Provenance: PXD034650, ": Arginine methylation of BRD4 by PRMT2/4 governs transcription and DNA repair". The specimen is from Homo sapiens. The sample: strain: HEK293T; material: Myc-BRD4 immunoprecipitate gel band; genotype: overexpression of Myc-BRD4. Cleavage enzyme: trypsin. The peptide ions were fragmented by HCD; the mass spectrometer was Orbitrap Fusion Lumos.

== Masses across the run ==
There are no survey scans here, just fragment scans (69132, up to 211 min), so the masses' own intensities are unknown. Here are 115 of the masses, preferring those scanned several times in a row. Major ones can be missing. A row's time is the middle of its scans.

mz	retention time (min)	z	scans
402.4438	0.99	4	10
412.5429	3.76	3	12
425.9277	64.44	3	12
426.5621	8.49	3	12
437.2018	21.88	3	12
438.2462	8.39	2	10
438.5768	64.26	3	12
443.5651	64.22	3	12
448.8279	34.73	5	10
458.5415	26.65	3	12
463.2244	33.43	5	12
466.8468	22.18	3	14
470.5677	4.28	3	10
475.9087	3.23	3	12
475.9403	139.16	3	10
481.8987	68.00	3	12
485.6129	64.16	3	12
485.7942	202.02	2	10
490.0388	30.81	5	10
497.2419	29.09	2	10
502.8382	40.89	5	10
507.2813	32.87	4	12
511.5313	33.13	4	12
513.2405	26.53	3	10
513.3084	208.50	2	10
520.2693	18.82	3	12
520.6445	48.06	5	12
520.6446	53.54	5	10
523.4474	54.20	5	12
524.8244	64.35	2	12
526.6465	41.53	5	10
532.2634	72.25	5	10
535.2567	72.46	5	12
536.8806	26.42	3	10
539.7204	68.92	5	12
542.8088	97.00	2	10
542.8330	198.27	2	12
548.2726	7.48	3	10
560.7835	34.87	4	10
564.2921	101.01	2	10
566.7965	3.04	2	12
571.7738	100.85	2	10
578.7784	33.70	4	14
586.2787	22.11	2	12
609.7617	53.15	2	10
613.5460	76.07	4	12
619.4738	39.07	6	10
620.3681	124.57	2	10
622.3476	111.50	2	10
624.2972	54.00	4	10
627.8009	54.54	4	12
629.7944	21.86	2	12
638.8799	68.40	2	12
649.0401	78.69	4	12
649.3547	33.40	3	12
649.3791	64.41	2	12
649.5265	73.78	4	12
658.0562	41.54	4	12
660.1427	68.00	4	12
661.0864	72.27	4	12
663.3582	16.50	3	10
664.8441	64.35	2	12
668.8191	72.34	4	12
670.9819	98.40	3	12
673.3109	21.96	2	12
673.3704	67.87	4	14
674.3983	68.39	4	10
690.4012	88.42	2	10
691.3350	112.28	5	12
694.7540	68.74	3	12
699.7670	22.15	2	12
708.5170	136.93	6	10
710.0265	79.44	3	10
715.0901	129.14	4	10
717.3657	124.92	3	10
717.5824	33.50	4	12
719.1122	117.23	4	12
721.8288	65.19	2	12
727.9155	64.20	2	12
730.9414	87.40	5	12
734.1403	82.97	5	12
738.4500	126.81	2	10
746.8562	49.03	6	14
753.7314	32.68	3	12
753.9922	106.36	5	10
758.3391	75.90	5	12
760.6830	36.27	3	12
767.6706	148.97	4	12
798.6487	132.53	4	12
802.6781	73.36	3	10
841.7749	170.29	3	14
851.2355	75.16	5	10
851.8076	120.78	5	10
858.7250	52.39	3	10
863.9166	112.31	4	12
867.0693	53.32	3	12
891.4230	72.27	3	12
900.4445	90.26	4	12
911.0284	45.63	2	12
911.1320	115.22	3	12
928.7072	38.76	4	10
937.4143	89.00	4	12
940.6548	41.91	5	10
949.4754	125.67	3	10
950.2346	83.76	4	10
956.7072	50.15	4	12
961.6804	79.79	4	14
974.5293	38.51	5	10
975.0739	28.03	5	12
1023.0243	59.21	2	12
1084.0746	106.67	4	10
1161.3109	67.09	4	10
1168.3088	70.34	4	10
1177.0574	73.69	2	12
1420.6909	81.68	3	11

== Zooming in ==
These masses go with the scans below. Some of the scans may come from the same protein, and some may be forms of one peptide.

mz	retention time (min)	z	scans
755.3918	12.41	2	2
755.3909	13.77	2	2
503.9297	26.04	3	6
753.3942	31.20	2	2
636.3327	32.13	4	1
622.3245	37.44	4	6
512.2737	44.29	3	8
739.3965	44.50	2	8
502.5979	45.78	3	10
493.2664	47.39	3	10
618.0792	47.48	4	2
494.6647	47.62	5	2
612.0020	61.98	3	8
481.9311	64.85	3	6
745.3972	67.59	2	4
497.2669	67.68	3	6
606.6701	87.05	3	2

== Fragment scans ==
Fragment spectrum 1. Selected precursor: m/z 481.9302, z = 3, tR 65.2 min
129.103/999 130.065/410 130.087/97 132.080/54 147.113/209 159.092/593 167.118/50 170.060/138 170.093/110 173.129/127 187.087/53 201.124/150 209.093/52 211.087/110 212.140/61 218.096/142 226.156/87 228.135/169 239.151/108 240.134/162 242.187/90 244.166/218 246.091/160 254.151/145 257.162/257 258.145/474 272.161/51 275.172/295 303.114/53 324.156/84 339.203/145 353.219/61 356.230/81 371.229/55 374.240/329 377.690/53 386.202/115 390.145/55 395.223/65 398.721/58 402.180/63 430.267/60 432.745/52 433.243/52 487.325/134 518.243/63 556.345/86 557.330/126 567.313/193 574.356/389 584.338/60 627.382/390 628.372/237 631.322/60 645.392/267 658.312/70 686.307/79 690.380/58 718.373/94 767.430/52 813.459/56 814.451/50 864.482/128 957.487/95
Peaks accounted for: y(1) +K 147.11, y(2) +Q 275.17, y(3) +V 374.24, y(4) +L 487.33, y(4)++ 244.17, y(5) +S 574.36, y(6) +A 645.39, b(2) +IK 242.19, b(3) +N 356.23, y(1)-H2O 129.10, y(1)-NH3 130.09, y(2)-H2O 257.16, y(2)-NH3 258.15, y(5)-H2O 556.35, y(5)-NH3 557.33, y(6)-H2O 627.38, y(6)-NH3 628.37, y(7)-H2O 813.46, y(7)-NH3 814.45, b(3)-NH3 339.20, SL-CO internal 173.13, SL internal 201.12, NM-CO internal 218.10, VQ internal 228.14, NM internal 246.09, ASL-H2O internal 254.15, ASL internal 272.16, NMG internal 303.11, ASLV internal 371.23, imm W 159.09
Best candidate: IKNMGS[Dehydrated]WASLVQK
ID confidence: 0.30
Other candidates: IKNMGSWAS[Dehydrated]LVQK 0.25; none of these 0.45
From: Bromodomain-containing protein 4 (BRD4, O60885), if the peptide is right

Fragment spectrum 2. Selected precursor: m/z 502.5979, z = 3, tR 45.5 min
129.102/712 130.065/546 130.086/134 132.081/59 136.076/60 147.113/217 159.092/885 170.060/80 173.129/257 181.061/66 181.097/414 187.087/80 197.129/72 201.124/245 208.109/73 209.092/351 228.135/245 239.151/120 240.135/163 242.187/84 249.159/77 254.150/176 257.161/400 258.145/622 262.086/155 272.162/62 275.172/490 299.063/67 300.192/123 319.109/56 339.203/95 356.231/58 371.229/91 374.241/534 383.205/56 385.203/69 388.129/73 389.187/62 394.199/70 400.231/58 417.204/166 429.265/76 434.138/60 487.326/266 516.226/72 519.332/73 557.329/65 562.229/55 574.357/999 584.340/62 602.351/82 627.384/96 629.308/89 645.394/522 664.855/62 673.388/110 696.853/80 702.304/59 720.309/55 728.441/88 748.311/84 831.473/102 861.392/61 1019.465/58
Peaks accounted for: y(1) +K 147.11, y(2) +Q 275.17, y(3) +V 374.24, y(4) +L 487.33, y(5) +S 574.36, y(6) +A 645.39, y(7) +W 831.47, y(12)++ 696.85, b(2) +IK 242.19, b(3) +N 356.23, b(7) 861.39, b(9) +AS 1019.47, y(1)-H2O 129.10, y(1)-NH3 130.09, y(2)-H2O 257.16, y(2)-NH3 258.15, y(5)-NH3 557.33, y(6)-H2O 627.38, y(12)-CH4SO++ 664.86, b(3)-NH3 339.20, SL-CO internal 173.13, SL internal 201.12, VQ internal 228.14, ASL-H2O internal 254.15, NM[Oxidation] internal 262.09, ASL internal 272.16, SLV internal 300.19, NM[Oxidation]G internal 319.11, ASLV internal 371.23, NM[Oxidation]GS[Formyl] internal 434.14, imm W 159.09
Best candidate: IKNM[Oxidation]GS[Formyl]WASLVQK
ID confidence: 0.85
Other candidates: none of these 0.15
From: Bromodomain-containing protein 4 (BRD4, O60885)

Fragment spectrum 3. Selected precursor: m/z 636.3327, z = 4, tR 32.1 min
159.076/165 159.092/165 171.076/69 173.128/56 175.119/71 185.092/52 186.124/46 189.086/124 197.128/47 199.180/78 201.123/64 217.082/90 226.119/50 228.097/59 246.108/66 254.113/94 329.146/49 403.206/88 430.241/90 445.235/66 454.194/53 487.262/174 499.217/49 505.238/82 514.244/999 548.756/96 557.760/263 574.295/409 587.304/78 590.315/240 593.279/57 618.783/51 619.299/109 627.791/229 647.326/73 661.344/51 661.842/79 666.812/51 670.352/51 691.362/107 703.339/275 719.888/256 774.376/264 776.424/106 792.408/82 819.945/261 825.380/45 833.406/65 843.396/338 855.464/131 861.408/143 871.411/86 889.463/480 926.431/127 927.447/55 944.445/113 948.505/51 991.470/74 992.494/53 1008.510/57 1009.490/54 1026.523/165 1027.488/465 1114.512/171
Peaks accounted for: y(6) 590.32, y(7) +T 691.36, y(8) +T 792.41, y(9) +P 889.46, y(9)++ 445.24, y(10) +H 1026.52, y(12)++ +QK[Carbamidomethyl] 670.35, y(13)++ +V 719.89, y(14)++ +L 776.42, y(15)++ +S 819.95, y(16)++ +A 855.46, y(17)++ +W 948.51, b(7) 833.41, b(9) +AS 991.47, y(2)-NH3 201.12, y(10)-H2O 1008.51, y(10)-NH3 1009.49, y(12)-H2O++ 661.34, y(12)-NH3++ 661.84, imm W 159.09
Best candidate: IKNM[Oxidation]GSWASLVQK[Carbamidomethyl]HPTTPSSTAK
ID confidence: 0.70
Other candidates: none of these 0.30
From: Bromodomain-containing protein 4 (BRD4, O60885), if the peptide is right

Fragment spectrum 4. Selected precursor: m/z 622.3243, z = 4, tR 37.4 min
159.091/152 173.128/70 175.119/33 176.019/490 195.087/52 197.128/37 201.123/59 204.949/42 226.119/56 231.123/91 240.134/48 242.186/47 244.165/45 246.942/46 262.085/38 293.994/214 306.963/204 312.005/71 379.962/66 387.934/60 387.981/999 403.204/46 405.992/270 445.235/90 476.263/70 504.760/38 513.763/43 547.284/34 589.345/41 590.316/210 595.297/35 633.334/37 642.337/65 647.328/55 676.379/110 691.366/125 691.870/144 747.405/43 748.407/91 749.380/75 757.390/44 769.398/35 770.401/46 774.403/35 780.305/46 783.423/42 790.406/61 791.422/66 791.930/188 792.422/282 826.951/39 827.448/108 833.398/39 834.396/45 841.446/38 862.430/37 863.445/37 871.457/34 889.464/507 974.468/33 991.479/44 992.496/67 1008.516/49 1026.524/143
Peaks accounted for: y(6) 590.32, y(7) +T 691.37, y(8) +T 792.42, y(9) +P 889.46, y(9)++ 445.24, y(10) +H 1026.52, y(10)++ 513.76, y(12)++ +Q[Deamidated]K 642.34, y(13)++ +V 691.87, y(14)++ +L 748.41, y(15)++ +S 791.93, y(16)++ +A 827.45, y(19)++ +GSW 992.50, b(2) +IK 242.19, b(6) 647.33, b(7) +W 833.40, b(9) +AS 991.48, y(2)-NH3 201.12, y(8)-H2O 774.40, y(9)-H2O 871.46, y(10)-H2O 1008.52, y(10)-H2O++ 504.76, y(12)-H2O++ 633.33, y(15)-NH3++ 783.42, b(7)-CH4SO 769.40, b(14)-H2O++ 790.41, NM[Oxidation] internal 262.09, imm W 159.09
Best candidate: IKNM[Oxidation]GSWASLVQ[Deamidated]KHPTTPSSTAK
ID confidence: 0.95
From: Bromodomain-containing protein 4 (BRD4, O60885)

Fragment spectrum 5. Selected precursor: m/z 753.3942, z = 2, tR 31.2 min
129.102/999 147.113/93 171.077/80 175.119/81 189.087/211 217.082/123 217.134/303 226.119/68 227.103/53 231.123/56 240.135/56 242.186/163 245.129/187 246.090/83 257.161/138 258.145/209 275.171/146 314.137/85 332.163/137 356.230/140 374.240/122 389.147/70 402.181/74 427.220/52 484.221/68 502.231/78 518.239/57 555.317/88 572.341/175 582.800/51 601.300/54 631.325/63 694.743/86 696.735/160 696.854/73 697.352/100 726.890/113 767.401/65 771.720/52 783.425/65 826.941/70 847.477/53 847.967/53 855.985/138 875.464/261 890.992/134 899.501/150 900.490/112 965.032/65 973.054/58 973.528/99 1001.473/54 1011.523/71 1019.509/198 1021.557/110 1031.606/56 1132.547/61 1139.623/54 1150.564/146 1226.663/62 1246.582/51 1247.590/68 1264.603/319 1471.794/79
Peaks accounted for: y(1) +K 147.11, y(2) +Q 275.17, y(3) +V 374.24, y(9) 1019.51, y(10) +M 1150.56, y(11) +N 1264.60, y(12)++ +K 696.85, b(2) +IK 242.19, b(3) +N 356.23, b(10) 1132.55, y(1)-H2O 129.10, y(2)-H2O 257.16, y(2)-NH3 258.15, y(11)-H2O 1246.58, S[Formyl]W[Oxidation]A internal 389.15, y(12)++ 13C 697.35, y(11)-H2O 13C 1247.59
Best candidate: IKNMGS[Formyl]W[Oxidation]ASLVQK
ID confidence: 0.45
Other candidates: IKNM[Oxidation]GS[Formyl]WASLVQK 0.20; IKNM[Oxidation]GSWAS[Formyl]LVQK 0.20
From: Bromodomain-containing protein 4 (BRD4, O60885)

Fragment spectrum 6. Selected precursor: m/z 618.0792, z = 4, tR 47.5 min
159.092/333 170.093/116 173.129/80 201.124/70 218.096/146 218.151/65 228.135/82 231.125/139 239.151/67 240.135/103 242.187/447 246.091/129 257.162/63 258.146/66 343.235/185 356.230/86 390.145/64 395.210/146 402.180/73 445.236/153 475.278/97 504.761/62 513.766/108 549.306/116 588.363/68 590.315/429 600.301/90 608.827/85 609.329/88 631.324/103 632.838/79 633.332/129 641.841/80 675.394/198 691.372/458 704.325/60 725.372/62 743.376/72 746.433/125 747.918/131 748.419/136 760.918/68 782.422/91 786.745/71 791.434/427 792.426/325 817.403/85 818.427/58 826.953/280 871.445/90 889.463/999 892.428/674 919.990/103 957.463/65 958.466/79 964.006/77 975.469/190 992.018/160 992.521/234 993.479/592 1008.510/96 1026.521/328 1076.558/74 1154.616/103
Relative to scan 4, the neutral mass is about 16.98 Da lighter. Shared peaks include scan 4's b(2), y(6), y(9), y(9)++, y(10) and y(10)++.
Peaks accounted for: y(2) +AK 218.15, y(6) 590.32, y(9) +PTT 889.46, y(9)++ 445.24, y(10) +H 1026.52, y(10)++ 513.77, y(11) +K 1154.62, y(12)++ +Q 641.84, y(14)++ +LV 747.92, y(15)++ +S 791.43, y(16)++ +A 826.95, y(17)++ +W 919.99, y(19)++ +GS 992.02, y(21)+++ +NM 743.38, b(2) +IK 242.19, b(3) +N 356.23, b(6) +MGS 631.32, b(7) +W 817.40, b(9) +AS 975.47, y(2)-NH3 201.12, y(9)-H2O 871.45, y(10)-H2O 1008.51, y(10)-H2O++ 504.76, y(12)-H2O++ 632.84, y(12)-NH3++ 633.33, b(9)-H2O 957.46, NM-CO internal 218.10, VQ internal 228.14, NM internal 246.09, QK internal 257.16, NMGS internal 390.15, GSWA internal 402.18, imm W 159.09, y(14)++ 13C 748.42, b(9)-H2O 13C 958.47, y(19)++ 13C 992.52
Best candidate: IKNMGSWASLVQKHPTTPSSTAK
ID confidence: 0.99
From: Bromodomain-containing protein 4 (BRD4, O60885)

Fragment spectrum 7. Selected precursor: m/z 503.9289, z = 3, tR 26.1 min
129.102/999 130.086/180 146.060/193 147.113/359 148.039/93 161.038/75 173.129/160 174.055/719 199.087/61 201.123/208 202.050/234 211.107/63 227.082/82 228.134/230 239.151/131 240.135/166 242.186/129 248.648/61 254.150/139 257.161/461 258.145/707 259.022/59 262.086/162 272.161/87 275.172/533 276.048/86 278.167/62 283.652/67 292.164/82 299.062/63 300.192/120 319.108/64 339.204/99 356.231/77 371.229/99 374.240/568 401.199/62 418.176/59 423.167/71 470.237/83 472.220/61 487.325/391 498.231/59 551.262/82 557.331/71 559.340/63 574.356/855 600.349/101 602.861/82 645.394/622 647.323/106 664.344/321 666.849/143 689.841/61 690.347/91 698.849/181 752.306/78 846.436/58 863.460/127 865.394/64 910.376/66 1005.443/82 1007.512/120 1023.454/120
Relative to scan 2, the neutral mass is about 3.99 Da heavier. Recurring here: scan 2's b(2), b(3), y(1), y(2), y(3), y(4), y(5) and y(6). Moved by the same mass, divided by the ion's charge: that scan's b(7) to 865.39, b(9) to 1023.45, y(12)++ to 698.85.
Peaks accounted for: y(1) +K 147.11, y(2) +Q 275.17, y(3) +V 374.24, y(4) +L 487.33, y(5) +S 574.36, y(6) +A 645.39, y(7) +W[Dioxidation] 863.46, y(9) +GS 1007.51, y(12)++ +KNM[Oxidation] 698.85, b(2) +IK 242.19, b(3) +N 356.23, b(6) +M[Oxidation]GS 647.32, b(7) +W[Dioxidation] 865.39, b(9) +AS 1023.45, y(1)-H2O 129.10, y(1)-NH3 130.09, y(2)-H2O 257.16, y(2)-NH3 258.15, y(5)-NH3 557.33, y(7)-NH3 846.44, y(12)-CH4SO++ 666.85, y(12)-H2O++ 689.84, b(3)-NH3 339.20, b(9)-H2O 1005.44, SL-CO internal 173.13, SL internal 201.12, VQ internal 228.13, ASL-H2O internal 254.15, NM[Oxidation] internal 262.09, ASL internal 272.16, SLV internal 300.19, NM[Oxidation]G internal 319.11, ASLV internal 371.23, y(12)-H2O++ 13C 690.35
Best candidate: IKNM[Oxidation]GSW[Dioxidation]ASLVQK
ID confidence: 0.90
From: Bromodomain-containing protein 4 (BRD4, O60885)

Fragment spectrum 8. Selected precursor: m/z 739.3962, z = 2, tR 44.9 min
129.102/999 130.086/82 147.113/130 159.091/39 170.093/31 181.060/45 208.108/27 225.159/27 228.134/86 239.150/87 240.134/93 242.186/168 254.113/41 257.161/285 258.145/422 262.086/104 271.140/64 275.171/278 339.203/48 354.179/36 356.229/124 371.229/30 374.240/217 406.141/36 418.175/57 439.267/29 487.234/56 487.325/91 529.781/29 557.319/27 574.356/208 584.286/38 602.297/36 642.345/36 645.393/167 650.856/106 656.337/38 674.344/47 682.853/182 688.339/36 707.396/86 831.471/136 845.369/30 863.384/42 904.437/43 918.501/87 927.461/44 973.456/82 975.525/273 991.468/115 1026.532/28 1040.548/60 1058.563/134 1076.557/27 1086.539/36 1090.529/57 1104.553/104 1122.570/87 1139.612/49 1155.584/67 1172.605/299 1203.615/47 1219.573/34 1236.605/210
Compared with scan 2, the neutral mass is about 27.99 Da lighter. Recurring here: scan 2's b(3), y(1), y(2), y(3), y(4), y(5), y(6) and y(7). Shifted by that mass, divided by the ion's charge: scan 2's b(9) to 991.47, y(12)++ to 682.85.
Peaks accounted for: y(1) +K 147.11, y(2) +Q 275.17, y(3) +V 374.24, y(4) +L 487.33, y(5) +S 574.36, y(6) +A 645.39, y(7) +W 831.47, y(8) +S 918.50, y(9) +G 975.53, y(10) +M[Oxidation] 1122.57, y(11) +N 1236.61, y(12)++ +K 682.85, b(2) +IK 242.19, b(3) +N 356.23, b(8) 904.44, b(9) +S 991.47, b(10) +L 1104.55, b(11) +V 1203.62, y(1)-H2O 129.10, y(1)-NH3 130.09, y(2)-H2O 257.16, y(2)-NH3 258.15, y(10)-CH4SO 1058.56, y(11)-CH4SO 1172.61, y(11)-NH3 1219.57, y(12)-CH4SO++ 650.86, y(12)-NH3++ 674.34, b(2)-NH3 225.16, b(3)-NH3 339.20, b(4)-CH4SO 439.27, b(9)-H2O 973.46, b(9)-H2O++ 487.23, b(10)-CH4SO 1040.55, b(10)-H2O 1086.54, a(10) 1076.56, parent-CH4SO++ 707.40, VQ internal 228.13, NM[Oxidation] internal 262.09, ASLV internal 371.23, NM[Oxidation]GS internal 406.14, imm W 159.09
Best candidate: IKNM[Oxidation]GSWASLVQK
ID confidence: 0.99
From: Bromodomain-containing protein 4 (BRD4, O60885)

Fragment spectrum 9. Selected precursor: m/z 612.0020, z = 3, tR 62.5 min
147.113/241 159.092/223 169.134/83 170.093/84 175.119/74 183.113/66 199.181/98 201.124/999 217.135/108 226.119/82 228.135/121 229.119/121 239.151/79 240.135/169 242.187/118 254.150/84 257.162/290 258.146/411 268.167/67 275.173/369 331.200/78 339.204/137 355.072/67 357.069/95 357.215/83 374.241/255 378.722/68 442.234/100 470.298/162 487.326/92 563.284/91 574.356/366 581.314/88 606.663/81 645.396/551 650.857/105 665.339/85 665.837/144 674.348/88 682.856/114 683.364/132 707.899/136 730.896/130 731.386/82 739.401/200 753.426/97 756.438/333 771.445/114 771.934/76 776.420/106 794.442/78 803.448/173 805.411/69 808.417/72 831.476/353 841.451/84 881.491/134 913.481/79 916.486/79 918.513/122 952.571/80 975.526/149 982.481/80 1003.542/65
Against scan 8, the neutral mass is about 356.21 Da heavier. Recurring here: scan 8's y(3), y(4), y(5), y(6), y(7), y(8), y(9) and y(12)++.
Peaks accounted for: y(1) +K 147.11, y(2) +Q 275.17, y(3) +V 374.24, y(4) +L 487.33, y(5) +S 574.36, y(6) +A 645.40, y(7) +W 831.48, y(8) +S 918.51, y(9) +G 975.53, y(12)++ +KNM[Oxidation] 682.86, y(13)++ +I 739.40, y(14)++ +K 803.45, b(2) +DL 229.12, b(3) +K 357.22, b(4) +I 470.30, b(8) 916.49, b(9) +S 1003.54, b(12)++ +WAS 674.35, b(13)++ +L 730.90, y(2)-H2O 257.16, y(2)-NH3 258.15, y(12)-CH4SO++ 650.86, y(14)-CH4SO++ 771.45, y(14)-H2O++ 794.44, b(3)-H2O 339.20, b(7)-H2O 841.45, b(12)-H2O++ 665.34, b(12)-NH3++ 665.84, a(2) 201.12, VQ internal 228.14, LK internal 242.19, imm W 159.09
Best candidate: DLKIKNM[Oxidation]GSWASLVQK
ID confidence: 0.99
From: Bromodomain-containing protein 4 (BRD4, O60885)

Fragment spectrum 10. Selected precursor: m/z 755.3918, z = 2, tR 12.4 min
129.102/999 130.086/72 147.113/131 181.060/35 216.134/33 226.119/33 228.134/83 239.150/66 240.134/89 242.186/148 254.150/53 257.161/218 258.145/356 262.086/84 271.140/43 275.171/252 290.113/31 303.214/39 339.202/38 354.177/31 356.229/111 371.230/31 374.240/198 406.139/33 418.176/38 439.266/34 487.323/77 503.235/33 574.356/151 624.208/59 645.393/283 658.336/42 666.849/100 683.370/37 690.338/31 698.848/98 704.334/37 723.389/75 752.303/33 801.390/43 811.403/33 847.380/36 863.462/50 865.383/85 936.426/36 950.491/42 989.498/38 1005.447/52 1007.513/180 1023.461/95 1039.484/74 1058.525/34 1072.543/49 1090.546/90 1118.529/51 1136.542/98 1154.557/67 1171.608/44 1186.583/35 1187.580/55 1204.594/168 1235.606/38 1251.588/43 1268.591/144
Same neutral mass as scan 7, in a different charge state, but 14 min earlier. The peaks in common include that scan's y(2), y(3), y(4), y(5), y(6), y(7), y(9) and y(12)++.
Peaks accounted for: y(1) +K 147.11, y(2) +Q 275.17, y(3) +V 374.24, y(4) +L 487.32, y(5) +S 574.36, y(6) +A 645.39, y(7) +W[Dioxidation] 863.46, y(8) +S 950.49, y(9) +G 1007.51, y(10) +M[Oxidation] 1154.56, y(11) +N 1268.59, y(12)++ +K 698.85, b(2) +IK 242.19, b(3) +N 356.23, b(7) 865.38, b(8) +A 936.43, b(9) +S 1023.46, b(10) +L 1136.54, b(11) +V 1235.61, y(1)-H2O 129.10, y(1)-NH3 130.09, y(2)-H2O 257.16, y(2)-NH3 258.15, y(9)-H2O 989.50, y(10)-CH4SO 1090.55, y(11)-CH4SO 1204.59, y(12)-CH4SO++ 666.85, y(12)-NH3++ 690.34, b(3)-NH3 339.20, b(4)-CH4SO 439.27, b(7)-CH4SO 801.39, b(7)-H2O 847.38, b(9)-H2O 1005.45, b(10)-CH4SO 1072.54, b(10)-H2O 1118.53, b(11)-CH4SO 1171.61, parent-CH4SO++ 723.39, VQ internal 228.13, NM[Oxidation] internal 262.09, W[Dioxidation]A internal 290.11, ASLV internal 371.23, NM[Oxidation]GS internal 406.14
Best candidate: IKNM[Oxidation]GSW[Dioxidation]ASLVQK
ID confidence: 0.90
From: Bromodomain-containing protein 4 (BRD4, O60885)

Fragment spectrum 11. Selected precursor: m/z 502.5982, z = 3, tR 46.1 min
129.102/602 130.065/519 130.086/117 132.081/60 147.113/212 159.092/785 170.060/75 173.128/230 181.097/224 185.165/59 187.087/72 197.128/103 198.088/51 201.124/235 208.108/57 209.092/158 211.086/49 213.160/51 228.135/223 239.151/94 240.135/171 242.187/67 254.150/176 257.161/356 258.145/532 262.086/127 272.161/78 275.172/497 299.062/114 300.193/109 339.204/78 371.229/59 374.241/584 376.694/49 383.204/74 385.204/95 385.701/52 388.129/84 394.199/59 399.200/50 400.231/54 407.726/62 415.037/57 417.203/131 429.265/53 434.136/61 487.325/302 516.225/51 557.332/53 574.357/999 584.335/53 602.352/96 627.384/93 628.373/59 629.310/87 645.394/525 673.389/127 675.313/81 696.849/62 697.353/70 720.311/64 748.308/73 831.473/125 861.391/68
The same precursor as scan 2. The peaks in common include scan 2's y(1), y(2), y(3), y(4), y(5), y(6), y(7) and y(12)++.
Peaks accounted for: y(1) +K 147.11, y(2) +Q 275.17, y(3) +V 374.24, y(4) +L 487.33, y(5) +S 574.36, y(6) +A 645.39, y(7) +W 831.47, y(12)++ 696.85, b(2) +IK 242.19, b(6) 675.31, b(7) +W 861.39, y(1)-H2O 129.10, y(1)-NH3 130.09, y(2)-H2O 257.16, y(2)-NH3 258.15, y(5)-NH3 557.33, y(6)-H2O 627.38, y(6)-NH3 628.37, y(7)-NH3++ 407.73, b(3)-NH3 339.20, SL-CO internal 173.13, LV-CO internal 185.17, SL internal 201.12, LV internal 213.16, VQ internal 228.14, ASL-H2O internal 254.15, NM[Oxidation] internal 262.09, ASL internal 272.16, SLV internal 300.19, ASLV internal 371.23, NM[Oxidation]GS[Formyl] internal 434.14, imm W 159.09, y(12)++ 13C 697.35
Best candidate: IKNM[Oxidation]GS[Formyl]WASLVQK
ID confidence: 0.85
Other candidates: none of these 0.15
From: Bromodomain-containing protein 4 (BRD4, O60885)

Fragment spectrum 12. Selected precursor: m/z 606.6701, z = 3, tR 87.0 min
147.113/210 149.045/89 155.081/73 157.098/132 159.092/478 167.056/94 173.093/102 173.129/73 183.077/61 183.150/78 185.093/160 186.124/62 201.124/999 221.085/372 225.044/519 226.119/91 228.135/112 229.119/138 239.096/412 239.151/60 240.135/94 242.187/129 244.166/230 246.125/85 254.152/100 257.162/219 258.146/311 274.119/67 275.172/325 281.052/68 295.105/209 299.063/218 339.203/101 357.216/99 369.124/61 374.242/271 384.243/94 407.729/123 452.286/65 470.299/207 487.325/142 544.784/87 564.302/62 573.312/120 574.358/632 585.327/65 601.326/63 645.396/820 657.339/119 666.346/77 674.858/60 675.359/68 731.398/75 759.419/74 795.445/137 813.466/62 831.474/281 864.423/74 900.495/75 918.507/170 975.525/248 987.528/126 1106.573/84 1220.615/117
Against scan 9, this peptide measures about 16.00 Da lighter. Recurring here: that scan's y(2), y(3), y(4), y(5), y(6), y(7), y(8) and y(9). Shifted by that mass, divided by the ion's charge: that scan's b(8) to 900.50, b(9) to 987.53, b(12)++ to 666.35, y(12)++ to 674.86, y(13)++ to 731.40.
Peaks accounted for: y(1) +K 147.11, y(2) +Q 275.17, y(3) +V 374.24, y(4) +L 487.33, y(4)++ 244.17, y(5) +S 574.36, y(6) +A 645.40, y(7) +W 831.47, y(8) +S 918.51, y(9) +G 975.53, y(10) +M 1106.57, y(11) +N 1220.62, y(12)++ +K 674.86, y(13)++ +I 731.40, y(14)++ +K 795.45, b(2) +DL 229.12, b(3) +K 357.22, b(4) +I 470.30, b(8) 900.50, b(9) +S 987.53, b(12)++ +WAS 666.35, y(2)-H2O 257.16, y(2)-NH3 258.15, y(7)-H2O 813.47, y(7)-NH3++ 407.73, y(10)-H2O++ 544.78, b(3)-H2O 339.20, b(4)-H2O 452.29, b(12)-H2O++ 657.34, a(2) 201.12, VQ internal 228.14, LK internal 242.19, SW-CO internal 246.13, SW internal 274.12, imm W 159.09, y(12)++ 13C 675.36
Best candidate: DLKIKNMGSWASLVQK
ID confidence: 0.99
From: Bromodomain-containing protein 4 (BRD4, O60885)

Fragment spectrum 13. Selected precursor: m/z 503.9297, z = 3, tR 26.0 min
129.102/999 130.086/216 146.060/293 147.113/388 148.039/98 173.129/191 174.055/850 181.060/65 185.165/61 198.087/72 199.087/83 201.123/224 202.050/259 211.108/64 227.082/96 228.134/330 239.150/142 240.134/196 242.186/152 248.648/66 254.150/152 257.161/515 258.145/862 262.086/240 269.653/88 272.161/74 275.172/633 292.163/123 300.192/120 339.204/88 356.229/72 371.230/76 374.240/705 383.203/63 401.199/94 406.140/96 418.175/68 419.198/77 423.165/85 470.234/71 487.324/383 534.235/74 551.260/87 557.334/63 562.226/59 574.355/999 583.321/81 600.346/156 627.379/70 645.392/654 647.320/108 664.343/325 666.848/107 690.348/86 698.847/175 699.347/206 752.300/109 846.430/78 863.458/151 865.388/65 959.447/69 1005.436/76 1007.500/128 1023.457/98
Same neutral mass as scan 10, at another charge, but 14 min later. Recurring here: scan 10's y(1), y(2), y(3), y(4), y(5), y(6), y(7) and y(12)++.
Peaks accounted for: y(1) +K 147.11, y(2) +Q 275.17, y(3) +V 374.24, y(4) +L 487.32, y(5) +S 574.36, y(6) +A 645.39, y(7) +W[Dioxidation] 863.46, y(12)++ 698.85, b(2) +IK 242.19, b(3) +N 356.23, b(6) +M[Oxidation]GS 647.32, b(7) +W[Dioxidation] 865.39, b(9) +AS 1023.46, y(1)-H2O 129.10, y(1)-NH3 130.09, y(2)-H2O 257.16, y(2)-NH3 258.15, y(5)-NH3 557.33, y(6)-H2O 627.38, y(7)-NH3 846.43, y(12)-CH4SO++ 666.85, b(3)-NH3 339.20, b(6)-CH4SO 583.32, SL-CO internal 173.13, SL internal 201.12, VQ internal 228.13, ASL-H2O internal 254.15, NM[Oxidation] internal 262.09, ASL internal 272.16, SLV internal 300.19, ASLV internal 371.23, NM[Oxidation]GS internal 406.14, y(12)++ 13C 699.35
Best candidate: IKNM[Oxidation]GSW[Dioxidation]ASLVQK
ID confidence: 0.90
From: Bromodomain-containing protein 4 (BRD4, O60885)

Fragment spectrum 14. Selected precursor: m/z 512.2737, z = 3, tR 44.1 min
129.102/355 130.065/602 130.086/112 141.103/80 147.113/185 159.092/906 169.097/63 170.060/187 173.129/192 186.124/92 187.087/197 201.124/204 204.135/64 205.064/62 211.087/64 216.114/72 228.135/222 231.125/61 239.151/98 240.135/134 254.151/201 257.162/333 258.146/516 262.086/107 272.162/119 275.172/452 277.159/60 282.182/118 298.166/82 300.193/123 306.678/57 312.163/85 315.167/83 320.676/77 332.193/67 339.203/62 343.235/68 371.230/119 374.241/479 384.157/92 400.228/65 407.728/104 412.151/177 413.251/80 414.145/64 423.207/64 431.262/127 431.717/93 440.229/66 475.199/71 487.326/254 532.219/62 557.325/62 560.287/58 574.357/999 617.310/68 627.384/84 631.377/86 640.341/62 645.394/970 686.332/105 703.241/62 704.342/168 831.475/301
Peaks accounted for: y(1) +K 147.11, y(2) +Q 275.17, y(3) +V 374.24, y(4) +L 487.33, y(5) +S 574.36, y(6) +A 645.39, y(7) +W 831.48, b(3) +[Carbamidomethyl]-IKN 413.25, b(4) +M[Oxidation] 560.29, b(5) +G 617.31, b(6) +S 704.34, y(1)-H2O 129.10, y(1)-NH3 130.09, y(2)-H2O 257.16, y(2)-NH3 258.15, y(6)-H2O 627.38, y(7)-NH3++ 407.73, b(2)-NH3 282.18, b(2)-H2O++ 141.10, b(6)-CH4SO 640.34, b(6)-H2O 686.33, SL-CO internal 173.13, SL internal 201.12, M[Oxidation]G internal 205.06, VQ internal 228.14, ASL-H2O internal 254.15, NM[Oxidation] internal 262.09, ASL internal 272.16, SLV internal 300.19, ASLV internal 371.23, imm W 159.09
Best candidate: [Carbamidomethyl]-IKNM[Oxidation]GSWASLVQK
ID confidence: 0.45
Other candidates: IK[Carbamidomethyl]NM[Oxidation]GSWASLVQK 0.25; none of these 0.30
From: Bromodomain-containing protein 4 (BRD4, O60885), if the peptide is right

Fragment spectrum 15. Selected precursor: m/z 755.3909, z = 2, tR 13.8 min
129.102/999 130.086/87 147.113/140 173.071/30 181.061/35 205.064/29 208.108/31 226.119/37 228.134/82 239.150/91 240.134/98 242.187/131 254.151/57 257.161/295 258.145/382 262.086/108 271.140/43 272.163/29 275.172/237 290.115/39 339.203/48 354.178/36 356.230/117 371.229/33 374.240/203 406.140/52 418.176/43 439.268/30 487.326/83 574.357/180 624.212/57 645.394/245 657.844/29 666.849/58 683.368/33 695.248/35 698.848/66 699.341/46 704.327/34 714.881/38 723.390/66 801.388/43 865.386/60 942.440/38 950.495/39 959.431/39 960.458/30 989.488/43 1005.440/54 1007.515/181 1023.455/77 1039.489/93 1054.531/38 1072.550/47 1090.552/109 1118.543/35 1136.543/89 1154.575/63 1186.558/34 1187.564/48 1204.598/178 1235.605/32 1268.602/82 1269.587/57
Same neutral mass as scan 13, at another charge, but 12 min earlier. The peaks in common include scan 13's b(9), y(1), y(2), y(3), y(4), y(5), y(6) and y(12)++.
Peaks accounted for: y(1) +K 147.11, y(2) +Q 275.17, y(3) +V 374.24, y(4) +L 487.33, y(5) +S 574.36, y(6) +A 645.39, y(8) +SW[Dioxidation] 950.50, y(9) +G 1007.52, y(11) +NM[Oxidation] 1268.60, y(12)++ +K 698.85, b(2) +IK 242.19, b(3) +N 356.23, b(7) 865.39, b(9) +AS 1023.46, b(10) +L 1136.54, b(11) +V 1235.61, y(1)-H2O 129.10, y(1)-NH3 130.09, y(2)-H2O 257.16, y(2)-NH3 258.15, y(10)-CH4SO 1090.55, y(11)-CH4SO 1204.60, y(12)-CH4SO++ 666.85, b(3)-NH3 339.20, b(4)-CH4SO 439.27, b(7)-CH4SO 801.39, b(9)-H2O 1005.44, b(10)-CH4SO 1072.55, b(10)-H2O 1118.54, parent-CH4SO++ 723.39, M[Oxidation]G internal 205.06, VQ internal 228.13, ASL-H2O internal 254.15, NM[Oxidation] internal 262.09, ASL internal 272.16, W[Dioxidation]A internal 290.12, ASLV internal 371.23, NM[Oxidation]GS internal 406.14
Best candidate: IKNM[Oxidation]GSW[Dioxidation]ASLVQK
ID confidence: 0.90
From: Bromodomain-containing protein 4 (BRD4, O60885)

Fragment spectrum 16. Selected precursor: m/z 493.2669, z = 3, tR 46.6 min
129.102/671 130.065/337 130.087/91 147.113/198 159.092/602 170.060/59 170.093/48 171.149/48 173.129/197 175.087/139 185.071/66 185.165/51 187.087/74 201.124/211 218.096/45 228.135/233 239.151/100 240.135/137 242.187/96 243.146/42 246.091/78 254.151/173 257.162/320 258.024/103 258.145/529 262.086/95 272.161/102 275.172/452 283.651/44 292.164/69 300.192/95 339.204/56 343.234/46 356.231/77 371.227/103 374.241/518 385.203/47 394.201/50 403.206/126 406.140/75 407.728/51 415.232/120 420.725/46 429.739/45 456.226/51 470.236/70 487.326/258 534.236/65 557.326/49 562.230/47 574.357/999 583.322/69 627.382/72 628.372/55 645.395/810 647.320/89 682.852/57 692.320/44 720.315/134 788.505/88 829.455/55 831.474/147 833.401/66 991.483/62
Same neutral mass as scan 8, in a different charge state, but 2 min later. The peaks in common include that scan's y(1), y(2), y(3), y(4), y(5), y(6), y(7) and y(12)++.
Peaks accounted for: y(1) +K 147.11, y(2) +Q 275.17, y(3) +V 374.24, y(4) +L 487.33, y(5) +S 574.36, y(6) +A 645.40, y(7) +W 831.47, y(12)++ 682.85, b(2) +IK 242.19, b(3) +N 356.23, b(6) +M[Oxidation]GS 647.32, b(7) +W 833.40, y(1)-H2O 129.10, y(1)-NH3 130.09, y(2)-H2O 257.16, y(2)-NH3 258.15, y(5)-NH3 557.33, y(6)-H2O 627.38, y(6)-NH3 628.37, y(7)-NH3++ 407.73, b(3)-NH3 339.20, b(6)-CH4SO 583.32, SL-CO internal 173.13, SL internal 201.12, VQ internal 228.14, KN internal 243.15, ASL-H2O internal 254.15, NM[Oxidation] internal 262.09, ASL internal 272.16, SLV internal 300.19, NM[Oxidation]GS internal 406.14, imm W 159.09
Best candidate: IKNM[Oxidation]GSWASLVQK
ID confidence: 0.99
From: Bromodomain-containing protein 4 (BRD4, O60885)

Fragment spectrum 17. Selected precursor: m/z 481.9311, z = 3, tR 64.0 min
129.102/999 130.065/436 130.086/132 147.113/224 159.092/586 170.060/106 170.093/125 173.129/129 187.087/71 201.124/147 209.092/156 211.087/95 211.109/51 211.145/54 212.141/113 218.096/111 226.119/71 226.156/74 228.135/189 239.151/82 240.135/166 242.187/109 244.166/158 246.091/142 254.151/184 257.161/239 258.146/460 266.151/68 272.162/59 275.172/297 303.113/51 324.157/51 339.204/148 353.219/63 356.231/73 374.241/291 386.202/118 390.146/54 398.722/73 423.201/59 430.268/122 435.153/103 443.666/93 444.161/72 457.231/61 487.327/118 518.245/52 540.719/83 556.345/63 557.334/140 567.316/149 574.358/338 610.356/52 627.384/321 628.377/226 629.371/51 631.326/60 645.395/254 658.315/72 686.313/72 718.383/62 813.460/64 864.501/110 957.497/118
Peaks accounted for: nothing assigned
Best candidate: none found

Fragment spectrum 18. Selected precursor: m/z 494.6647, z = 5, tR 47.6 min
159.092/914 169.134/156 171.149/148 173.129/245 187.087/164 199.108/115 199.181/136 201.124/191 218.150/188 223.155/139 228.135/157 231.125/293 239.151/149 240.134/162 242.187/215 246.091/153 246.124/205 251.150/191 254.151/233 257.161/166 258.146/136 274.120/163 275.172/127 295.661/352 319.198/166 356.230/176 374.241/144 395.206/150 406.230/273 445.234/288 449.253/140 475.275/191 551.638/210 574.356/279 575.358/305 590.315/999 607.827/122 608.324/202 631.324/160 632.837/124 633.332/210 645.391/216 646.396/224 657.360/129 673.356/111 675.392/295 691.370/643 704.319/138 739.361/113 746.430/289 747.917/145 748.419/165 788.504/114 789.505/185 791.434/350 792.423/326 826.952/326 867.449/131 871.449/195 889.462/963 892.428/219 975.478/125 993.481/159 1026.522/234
Same neutral mass as scan 6, at another charge and at about the same time. The peaks in common include that scan's y(2), y(6), y(9), y(9)++, y(10), y(14)++, y(15)++ and y(16)++.
Peaks accounted for: y(2) +AK 218.15, y(3) +T 319.20, y(4) +S 406.23, y(6) +PS 590.32, y(6)++ 295.66, y(7) +T 691.37, y(9) +PT 889.46, y(9)++ 445.23, y(10) +H 1026.52, y(14)++ 747.92, y(15)++ +S 791.43, y(16)++ +A 826.95, y(16)+++ 551.64, b(2) +IK 242.19, b(3) +N 356.23, b(6) +MGS 631.32, b(9) +WAS 975.48, y(2)-NH3 201.12, y(7)-H2O 673.36, y(9)-H2O 871.45, y(12)-H2O++ 632.84, y(12)-NH3++ 633.33, PT internal 199.11, VQ internal 228.14, NM internal 246.09, SW-CO internal 246.12, QK internal 257.16, SW internal 274.12, imm W 159.09, y(14)++ 13C 748.42
Best candidate: IKNMGSWASLVQKHPTTPSSTAK
ID confidence: 0.99
From: Bromodomain-containing protein 4 (BRD4, O60885)

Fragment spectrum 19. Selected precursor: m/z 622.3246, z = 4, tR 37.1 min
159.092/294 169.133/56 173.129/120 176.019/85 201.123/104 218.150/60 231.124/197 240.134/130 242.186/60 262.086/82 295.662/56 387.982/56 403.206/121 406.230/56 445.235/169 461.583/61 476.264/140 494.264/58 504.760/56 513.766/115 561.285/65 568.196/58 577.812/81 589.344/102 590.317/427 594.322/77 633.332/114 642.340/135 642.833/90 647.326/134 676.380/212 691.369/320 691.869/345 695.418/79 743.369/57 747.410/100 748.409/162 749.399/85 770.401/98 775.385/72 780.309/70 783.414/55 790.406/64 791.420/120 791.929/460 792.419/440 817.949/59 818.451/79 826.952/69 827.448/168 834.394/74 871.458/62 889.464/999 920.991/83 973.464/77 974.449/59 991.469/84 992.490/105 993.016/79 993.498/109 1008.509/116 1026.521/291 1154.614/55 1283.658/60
The same precursor as scan 4 and at about the same time. Shared peaks include scan 4's y(9)++, y(10), y(10)++, y(12)++, y(13)++, y(14)++, y(15)++ and y(16)++.
Peaks accounted for: y(2) +AK 218.15, y(4) +ST 406.23, y(6) +PS 590.32, y(6)++ 295.66, y(7) +T 691.37, y(8) +T 792.42, y(9) +P 889.46, y(9)++ 445.24, y(10) +H 1026.52, y(10)++ 513.77, y(11) +K 1154.61, y(11)++ 577.81, y(12) +Q[Deamidated] 1283.66, y(12)++ 642.34, y(13)++ +V 691.87, y(13)+++ 461.58, y(14)++ +L 748.41, y(15)++ +S 791.93, y(16)++ +A 827.45, b(2) +IK 242.19, b(6) 647.33, b(9) +WAS 991.47, y(2)-NH3 201.12, y(8)-NH3 775.39, y(9)-H2O 871.46, y(10)-H2O 1008.51, y(10)-H2O++ 504.76, y(12)-H2O++ 633.33, y(15)-NH3++ 783.41, y(16)-H2O++ 818.45, b(9)-H2O 973.46, b(9)-NH3 974.45, b(14)-H2O++ 790.41, NM[Oxidation] internal 262.09, imm W 159.09
Best candidate: IKNM[Oxidation]GSWASLVQ[Deamidated]KHPTTPSSTAK
ID confidence: 0.99
From: Bromodomain-containing protein 4 (BRD4, O60885)

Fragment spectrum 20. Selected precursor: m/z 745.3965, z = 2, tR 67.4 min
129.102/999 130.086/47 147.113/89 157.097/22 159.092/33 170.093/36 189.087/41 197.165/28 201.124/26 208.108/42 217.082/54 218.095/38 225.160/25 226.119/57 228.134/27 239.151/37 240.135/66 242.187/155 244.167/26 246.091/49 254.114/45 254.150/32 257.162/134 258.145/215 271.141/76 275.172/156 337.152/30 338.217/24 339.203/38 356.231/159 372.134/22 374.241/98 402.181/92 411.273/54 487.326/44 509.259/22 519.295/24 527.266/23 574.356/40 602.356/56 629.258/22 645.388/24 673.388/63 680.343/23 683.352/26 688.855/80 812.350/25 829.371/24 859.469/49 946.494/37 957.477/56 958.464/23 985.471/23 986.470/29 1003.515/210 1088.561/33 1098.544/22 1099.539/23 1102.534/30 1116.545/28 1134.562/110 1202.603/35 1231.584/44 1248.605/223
Compared with scan 2, the neutral mass is about 15.99 Da lighter. Shared peaks include scan 2's b(2), b(3), y(1), y(2), y(3) and y(4). Moved by the same mass, divided by the ion's charge: that scan's y(12)++ to 688.86.
Peaks accounted for: y(1) +K 147.11, y(2) +Q 275.17, y(3) +V 374.24, y(4) +L 487.33, y(5) +S[Formyl] 602.36, y(6) +A 673.39, y(7) +W 859.47, y(8) +S 946.49, y(9) +G 1003.52, y(10) +M 1134.56, y(11) +N 1248.61, y(12)++ +K 688.86, b(2) +IK 242.19, b(3) +N 356.23, b(10) 1116.55, y(1)-H2O 129.10, y(1)-NH3 130.09, y(2)-H2O 257.16, y(2)-NH3 258.15, y(11)-NH3 1231.58, y(12)-NH3++ 680.34, b(2)-NH3 225.16, b(3)-H2O 338.22, b(3)-NH3 339.20, b(5)-NH3 527.27, b(10)-H2O 1098.54, a(10) 1088.56, NM-CO internal 218.10, VQ internal 228.13, NM internal 246.09, GSWA internal 402.18, imm W 159.09, b(10)-H2O 13C 1099.54
Best candidate: IKNMGSWAS[Formyl]LVQK
ID confidence: 0.85
Other candidates: none of these 0.15
From: Bromodomain-containing protein 4 (BRD4, O60885)

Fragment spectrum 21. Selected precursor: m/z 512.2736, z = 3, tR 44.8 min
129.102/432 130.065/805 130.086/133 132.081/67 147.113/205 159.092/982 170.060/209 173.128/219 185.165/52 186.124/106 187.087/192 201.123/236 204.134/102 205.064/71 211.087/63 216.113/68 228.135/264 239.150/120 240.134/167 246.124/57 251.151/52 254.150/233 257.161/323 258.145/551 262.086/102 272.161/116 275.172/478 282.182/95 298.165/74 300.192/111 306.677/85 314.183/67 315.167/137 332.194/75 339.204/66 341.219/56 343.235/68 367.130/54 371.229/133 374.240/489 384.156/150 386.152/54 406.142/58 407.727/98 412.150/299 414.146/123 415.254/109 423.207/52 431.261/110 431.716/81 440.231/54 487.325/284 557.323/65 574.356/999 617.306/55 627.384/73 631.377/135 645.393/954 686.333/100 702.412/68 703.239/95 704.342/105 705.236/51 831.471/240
Peaks accounted for: y(1) +K 147.11, y(2) +Q 275.17, y(3) +V 374.24, y(4) +L 487.33, y(5) +S 574.36, y(6) +A 645.39, y(7) +W 831.47, b(5) 617.31, b(6) +S 704.34, y(1)-H2O 129.10, y(1)-NH3 130.09, y(2)-H2O 257.16, y(2)-NH3 258.15, y(6)-H2O 627.38, y(7)-NH3++ 407.73, b(2)-NH3 282.18, b(6)-H2O 686.33, SL-CO internal 173.13, SL internal 201.12, M[Oxidation]G internal 205.06, VQ internal 228.14, ASL-H2O internal 254.15, NM[Oxidation] internal 262.09, ASL internal 272.16, SLV internal 300.19, LVQ internal 341.22, ASLV internal 371.23, NM[Oxidation]GS internal 406.14, imm W 159.09
Best candidate: [Carbamidomethyl]-IKNM[Oxidation]GSWASLVQK
ID confidence: 0.40
Other candidates: IK[Carbamidomethyl]NM[Oxidation]GSWASLVQK 0.35; none of these 0.25
From: Bromodomain-containing protein 4 (BRD4, O60885), if the peptide is right

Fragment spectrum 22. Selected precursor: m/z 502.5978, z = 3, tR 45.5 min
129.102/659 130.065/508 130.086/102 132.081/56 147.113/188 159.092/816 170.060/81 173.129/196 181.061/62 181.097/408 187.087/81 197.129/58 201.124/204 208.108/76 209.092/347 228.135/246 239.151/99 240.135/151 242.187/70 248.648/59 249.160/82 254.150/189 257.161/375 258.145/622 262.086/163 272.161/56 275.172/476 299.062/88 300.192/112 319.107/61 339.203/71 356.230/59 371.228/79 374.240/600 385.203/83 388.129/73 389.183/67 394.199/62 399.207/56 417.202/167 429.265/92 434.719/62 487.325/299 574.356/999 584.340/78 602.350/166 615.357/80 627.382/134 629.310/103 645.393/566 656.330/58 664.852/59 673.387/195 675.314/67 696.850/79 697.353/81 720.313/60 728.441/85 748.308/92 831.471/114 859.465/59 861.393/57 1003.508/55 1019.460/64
Same precursor as scan 2 and at about the same time. Recurring here: scan 2's y(1), y(2), y(3), y(4), y(5), y(6), y(7) and y(12)++.
Peaks accounted for: y(1) +K 147.11, y(2) +Q 275.17, y(3) +V 374.24, y(4) +L 487.33, y(5) +S 574.36, y(6) +A 645.39, y(7) +W 831.47, y(12)++ 696.85, b(2) +IK 242.19, b(3) +N 356.23, b(6) +M[Oxidation]GS[Formyl] 675.31, b(7) +W 861.39, b(9) +AS 1019.46, y(1)-H2O 129.10, y(1)-NH3 130.09, y(2)-H2O 257.16, y(2)-NH3 258.15, y(6)-H2O 627.38, y(12)-CH4SO++ 664.85, b(3)-NH3 339.20, SL-CO internal 173.13, SL internal 201.12, VQ internal 228.14, ASL-H2O internal 254.15, NM[Oxidation] internal 262.09, ASL internal 272.16, SLV internal 300.19, NM[Oxidation]G internal 319.11, ASLV internal 371.23, imm W 159.09, y(12)++ 13C 697.35
Best candidate: IKNM[Oxidation]GS[Formyl]WASLVQK
ID confidence: 0.80
Other candidates: IKNM[Oxidation]GSWAS[Formyl]LVQK 0.05; none of these 0.15
From: Bromodomain-containing protein 4 (BRD4, O60885)

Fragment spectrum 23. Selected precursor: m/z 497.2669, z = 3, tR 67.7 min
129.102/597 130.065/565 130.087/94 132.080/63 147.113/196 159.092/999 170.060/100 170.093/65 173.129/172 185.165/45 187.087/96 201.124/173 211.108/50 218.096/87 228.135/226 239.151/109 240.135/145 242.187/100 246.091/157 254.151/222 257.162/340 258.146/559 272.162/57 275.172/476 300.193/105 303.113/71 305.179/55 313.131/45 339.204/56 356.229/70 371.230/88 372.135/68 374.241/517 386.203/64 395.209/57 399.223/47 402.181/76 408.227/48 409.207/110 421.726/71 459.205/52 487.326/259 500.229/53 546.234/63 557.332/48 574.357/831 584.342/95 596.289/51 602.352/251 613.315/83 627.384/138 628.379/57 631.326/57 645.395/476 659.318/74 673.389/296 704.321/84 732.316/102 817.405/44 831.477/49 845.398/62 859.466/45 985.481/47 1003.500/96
The same neutral mass as scan 20, in a different charge state and at about the same time. Recurring here: scan 20's b(3), y(1), y(2), y(3), y(4), y(5), y(6) and y(7).
Peaks accounted for: y(1) +K 147.11, y(2) +Q 275.17, y(3) +V 374.24, y(4) +L 487.33, y(5) +S[Formyl] 602.35, y(6) +A 673.39, y(7) +W 859.47, b(2) +IK 242.19, b(3) +N 356.23, b(6) +MGS 631.33, b(7) +W 817.41, b(7)++ 409.21, y(1)-H2O 129.10, y(1)-NH3 130.09, y(2)-H2O 257.16, y(2)-NH3 258.15, y(5)-H2O 584.34, y(7)-NH3++ 421.73, b(3)-NH3 339.20, b(6)-H2O 613.32, NM-CO internal 218.10, VQ internal 228.14, NM internal 246.09, NMG internal 303.11, AS[Formyl]LV internal 399.22, GSWA internal 402.18, imm W 159.09
Best candidate: IKNMGSWAS[Formyl]LVQK
ID confidence: 0.70
Other candidates: IKNMGS[Formyl]WASLVQK 0.15; none of these 0.15
From: Bromodomain-containing protein 4 (BRD4, O60885)

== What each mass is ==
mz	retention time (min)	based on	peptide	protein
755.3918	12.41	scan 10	IKNM[Oxidation]GSW[Dioxidation]ASLVQK	BRD4
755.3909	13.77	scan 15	IKNM[Oxidation]GSW[Dioxidation]ASLVQK	BRD4
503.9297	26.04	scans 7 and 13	IKNM[Oxidation]GSW[Dioxidation]ASLVQK	BRD4
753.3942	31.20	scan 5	IKNMGS[Formyl]W[Oxidation]ASLVQK (site uncertain)	BRD4
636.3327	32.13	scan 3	IKNM[Oxidation]GSWASLVQK[Carbamidomethyl]HPTTPSSTAK (uncertain)	BRD4, if the peptide is right
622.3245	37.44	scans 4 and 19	IKNM[Oxidation]GSWASLVQ[Deamidated]KHPTTPSSTAK	BRD4
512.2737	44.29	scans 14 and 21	[Carbamidomethyl]-IKNM[Oxidation]GSWASLVQK (only a guess)	BRD4, if the peptide is right
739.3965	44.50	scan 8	IKNM[Oxidation]GSWASLVQK	BRD4
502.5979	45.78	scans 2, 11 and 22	IKNM[Oxidation]GS[Formyl]WASLVQK	BRD4
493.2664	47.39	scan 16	IKNM[Oxidation]GSWASLVQK	BRD4
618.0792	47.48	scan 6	IKNMGSWASLVQKHPTTPSSTAK	BRD4
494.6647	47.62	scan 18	IKNMGSWASLVQKHPTTPSSTAK	BRD4
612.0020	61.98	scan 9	DLKIKNM[Oxidation]GSWASLVQK	BRD4
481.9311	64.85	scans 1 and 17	IKNMGS[Dehydrated]WASLVQK (only a guess)	BRD4, if the peptide is right
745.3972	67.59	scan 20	IKNMGSWAS[Formyl]LVQK	BRD4
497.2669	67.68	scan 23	IKNMGSWAS[Formyl]LVQK (site uncertain)	BRD4
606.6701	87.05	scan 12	DLKIKNMGSWASLVQK	BRD4

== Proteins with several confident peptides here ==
- Scans 2, 4, 5, 6, 7, 8, 9, 10, 11, 12, 13, 15, 16, 18, 19, 20, 22 and 23: 3 peptides of Bromodomain-containing protein 4 (BRD4, O60885). These scans cover residues 1193-1218 of its 1362 residues. Scans 1, 3, 14 and 21 may belong here too.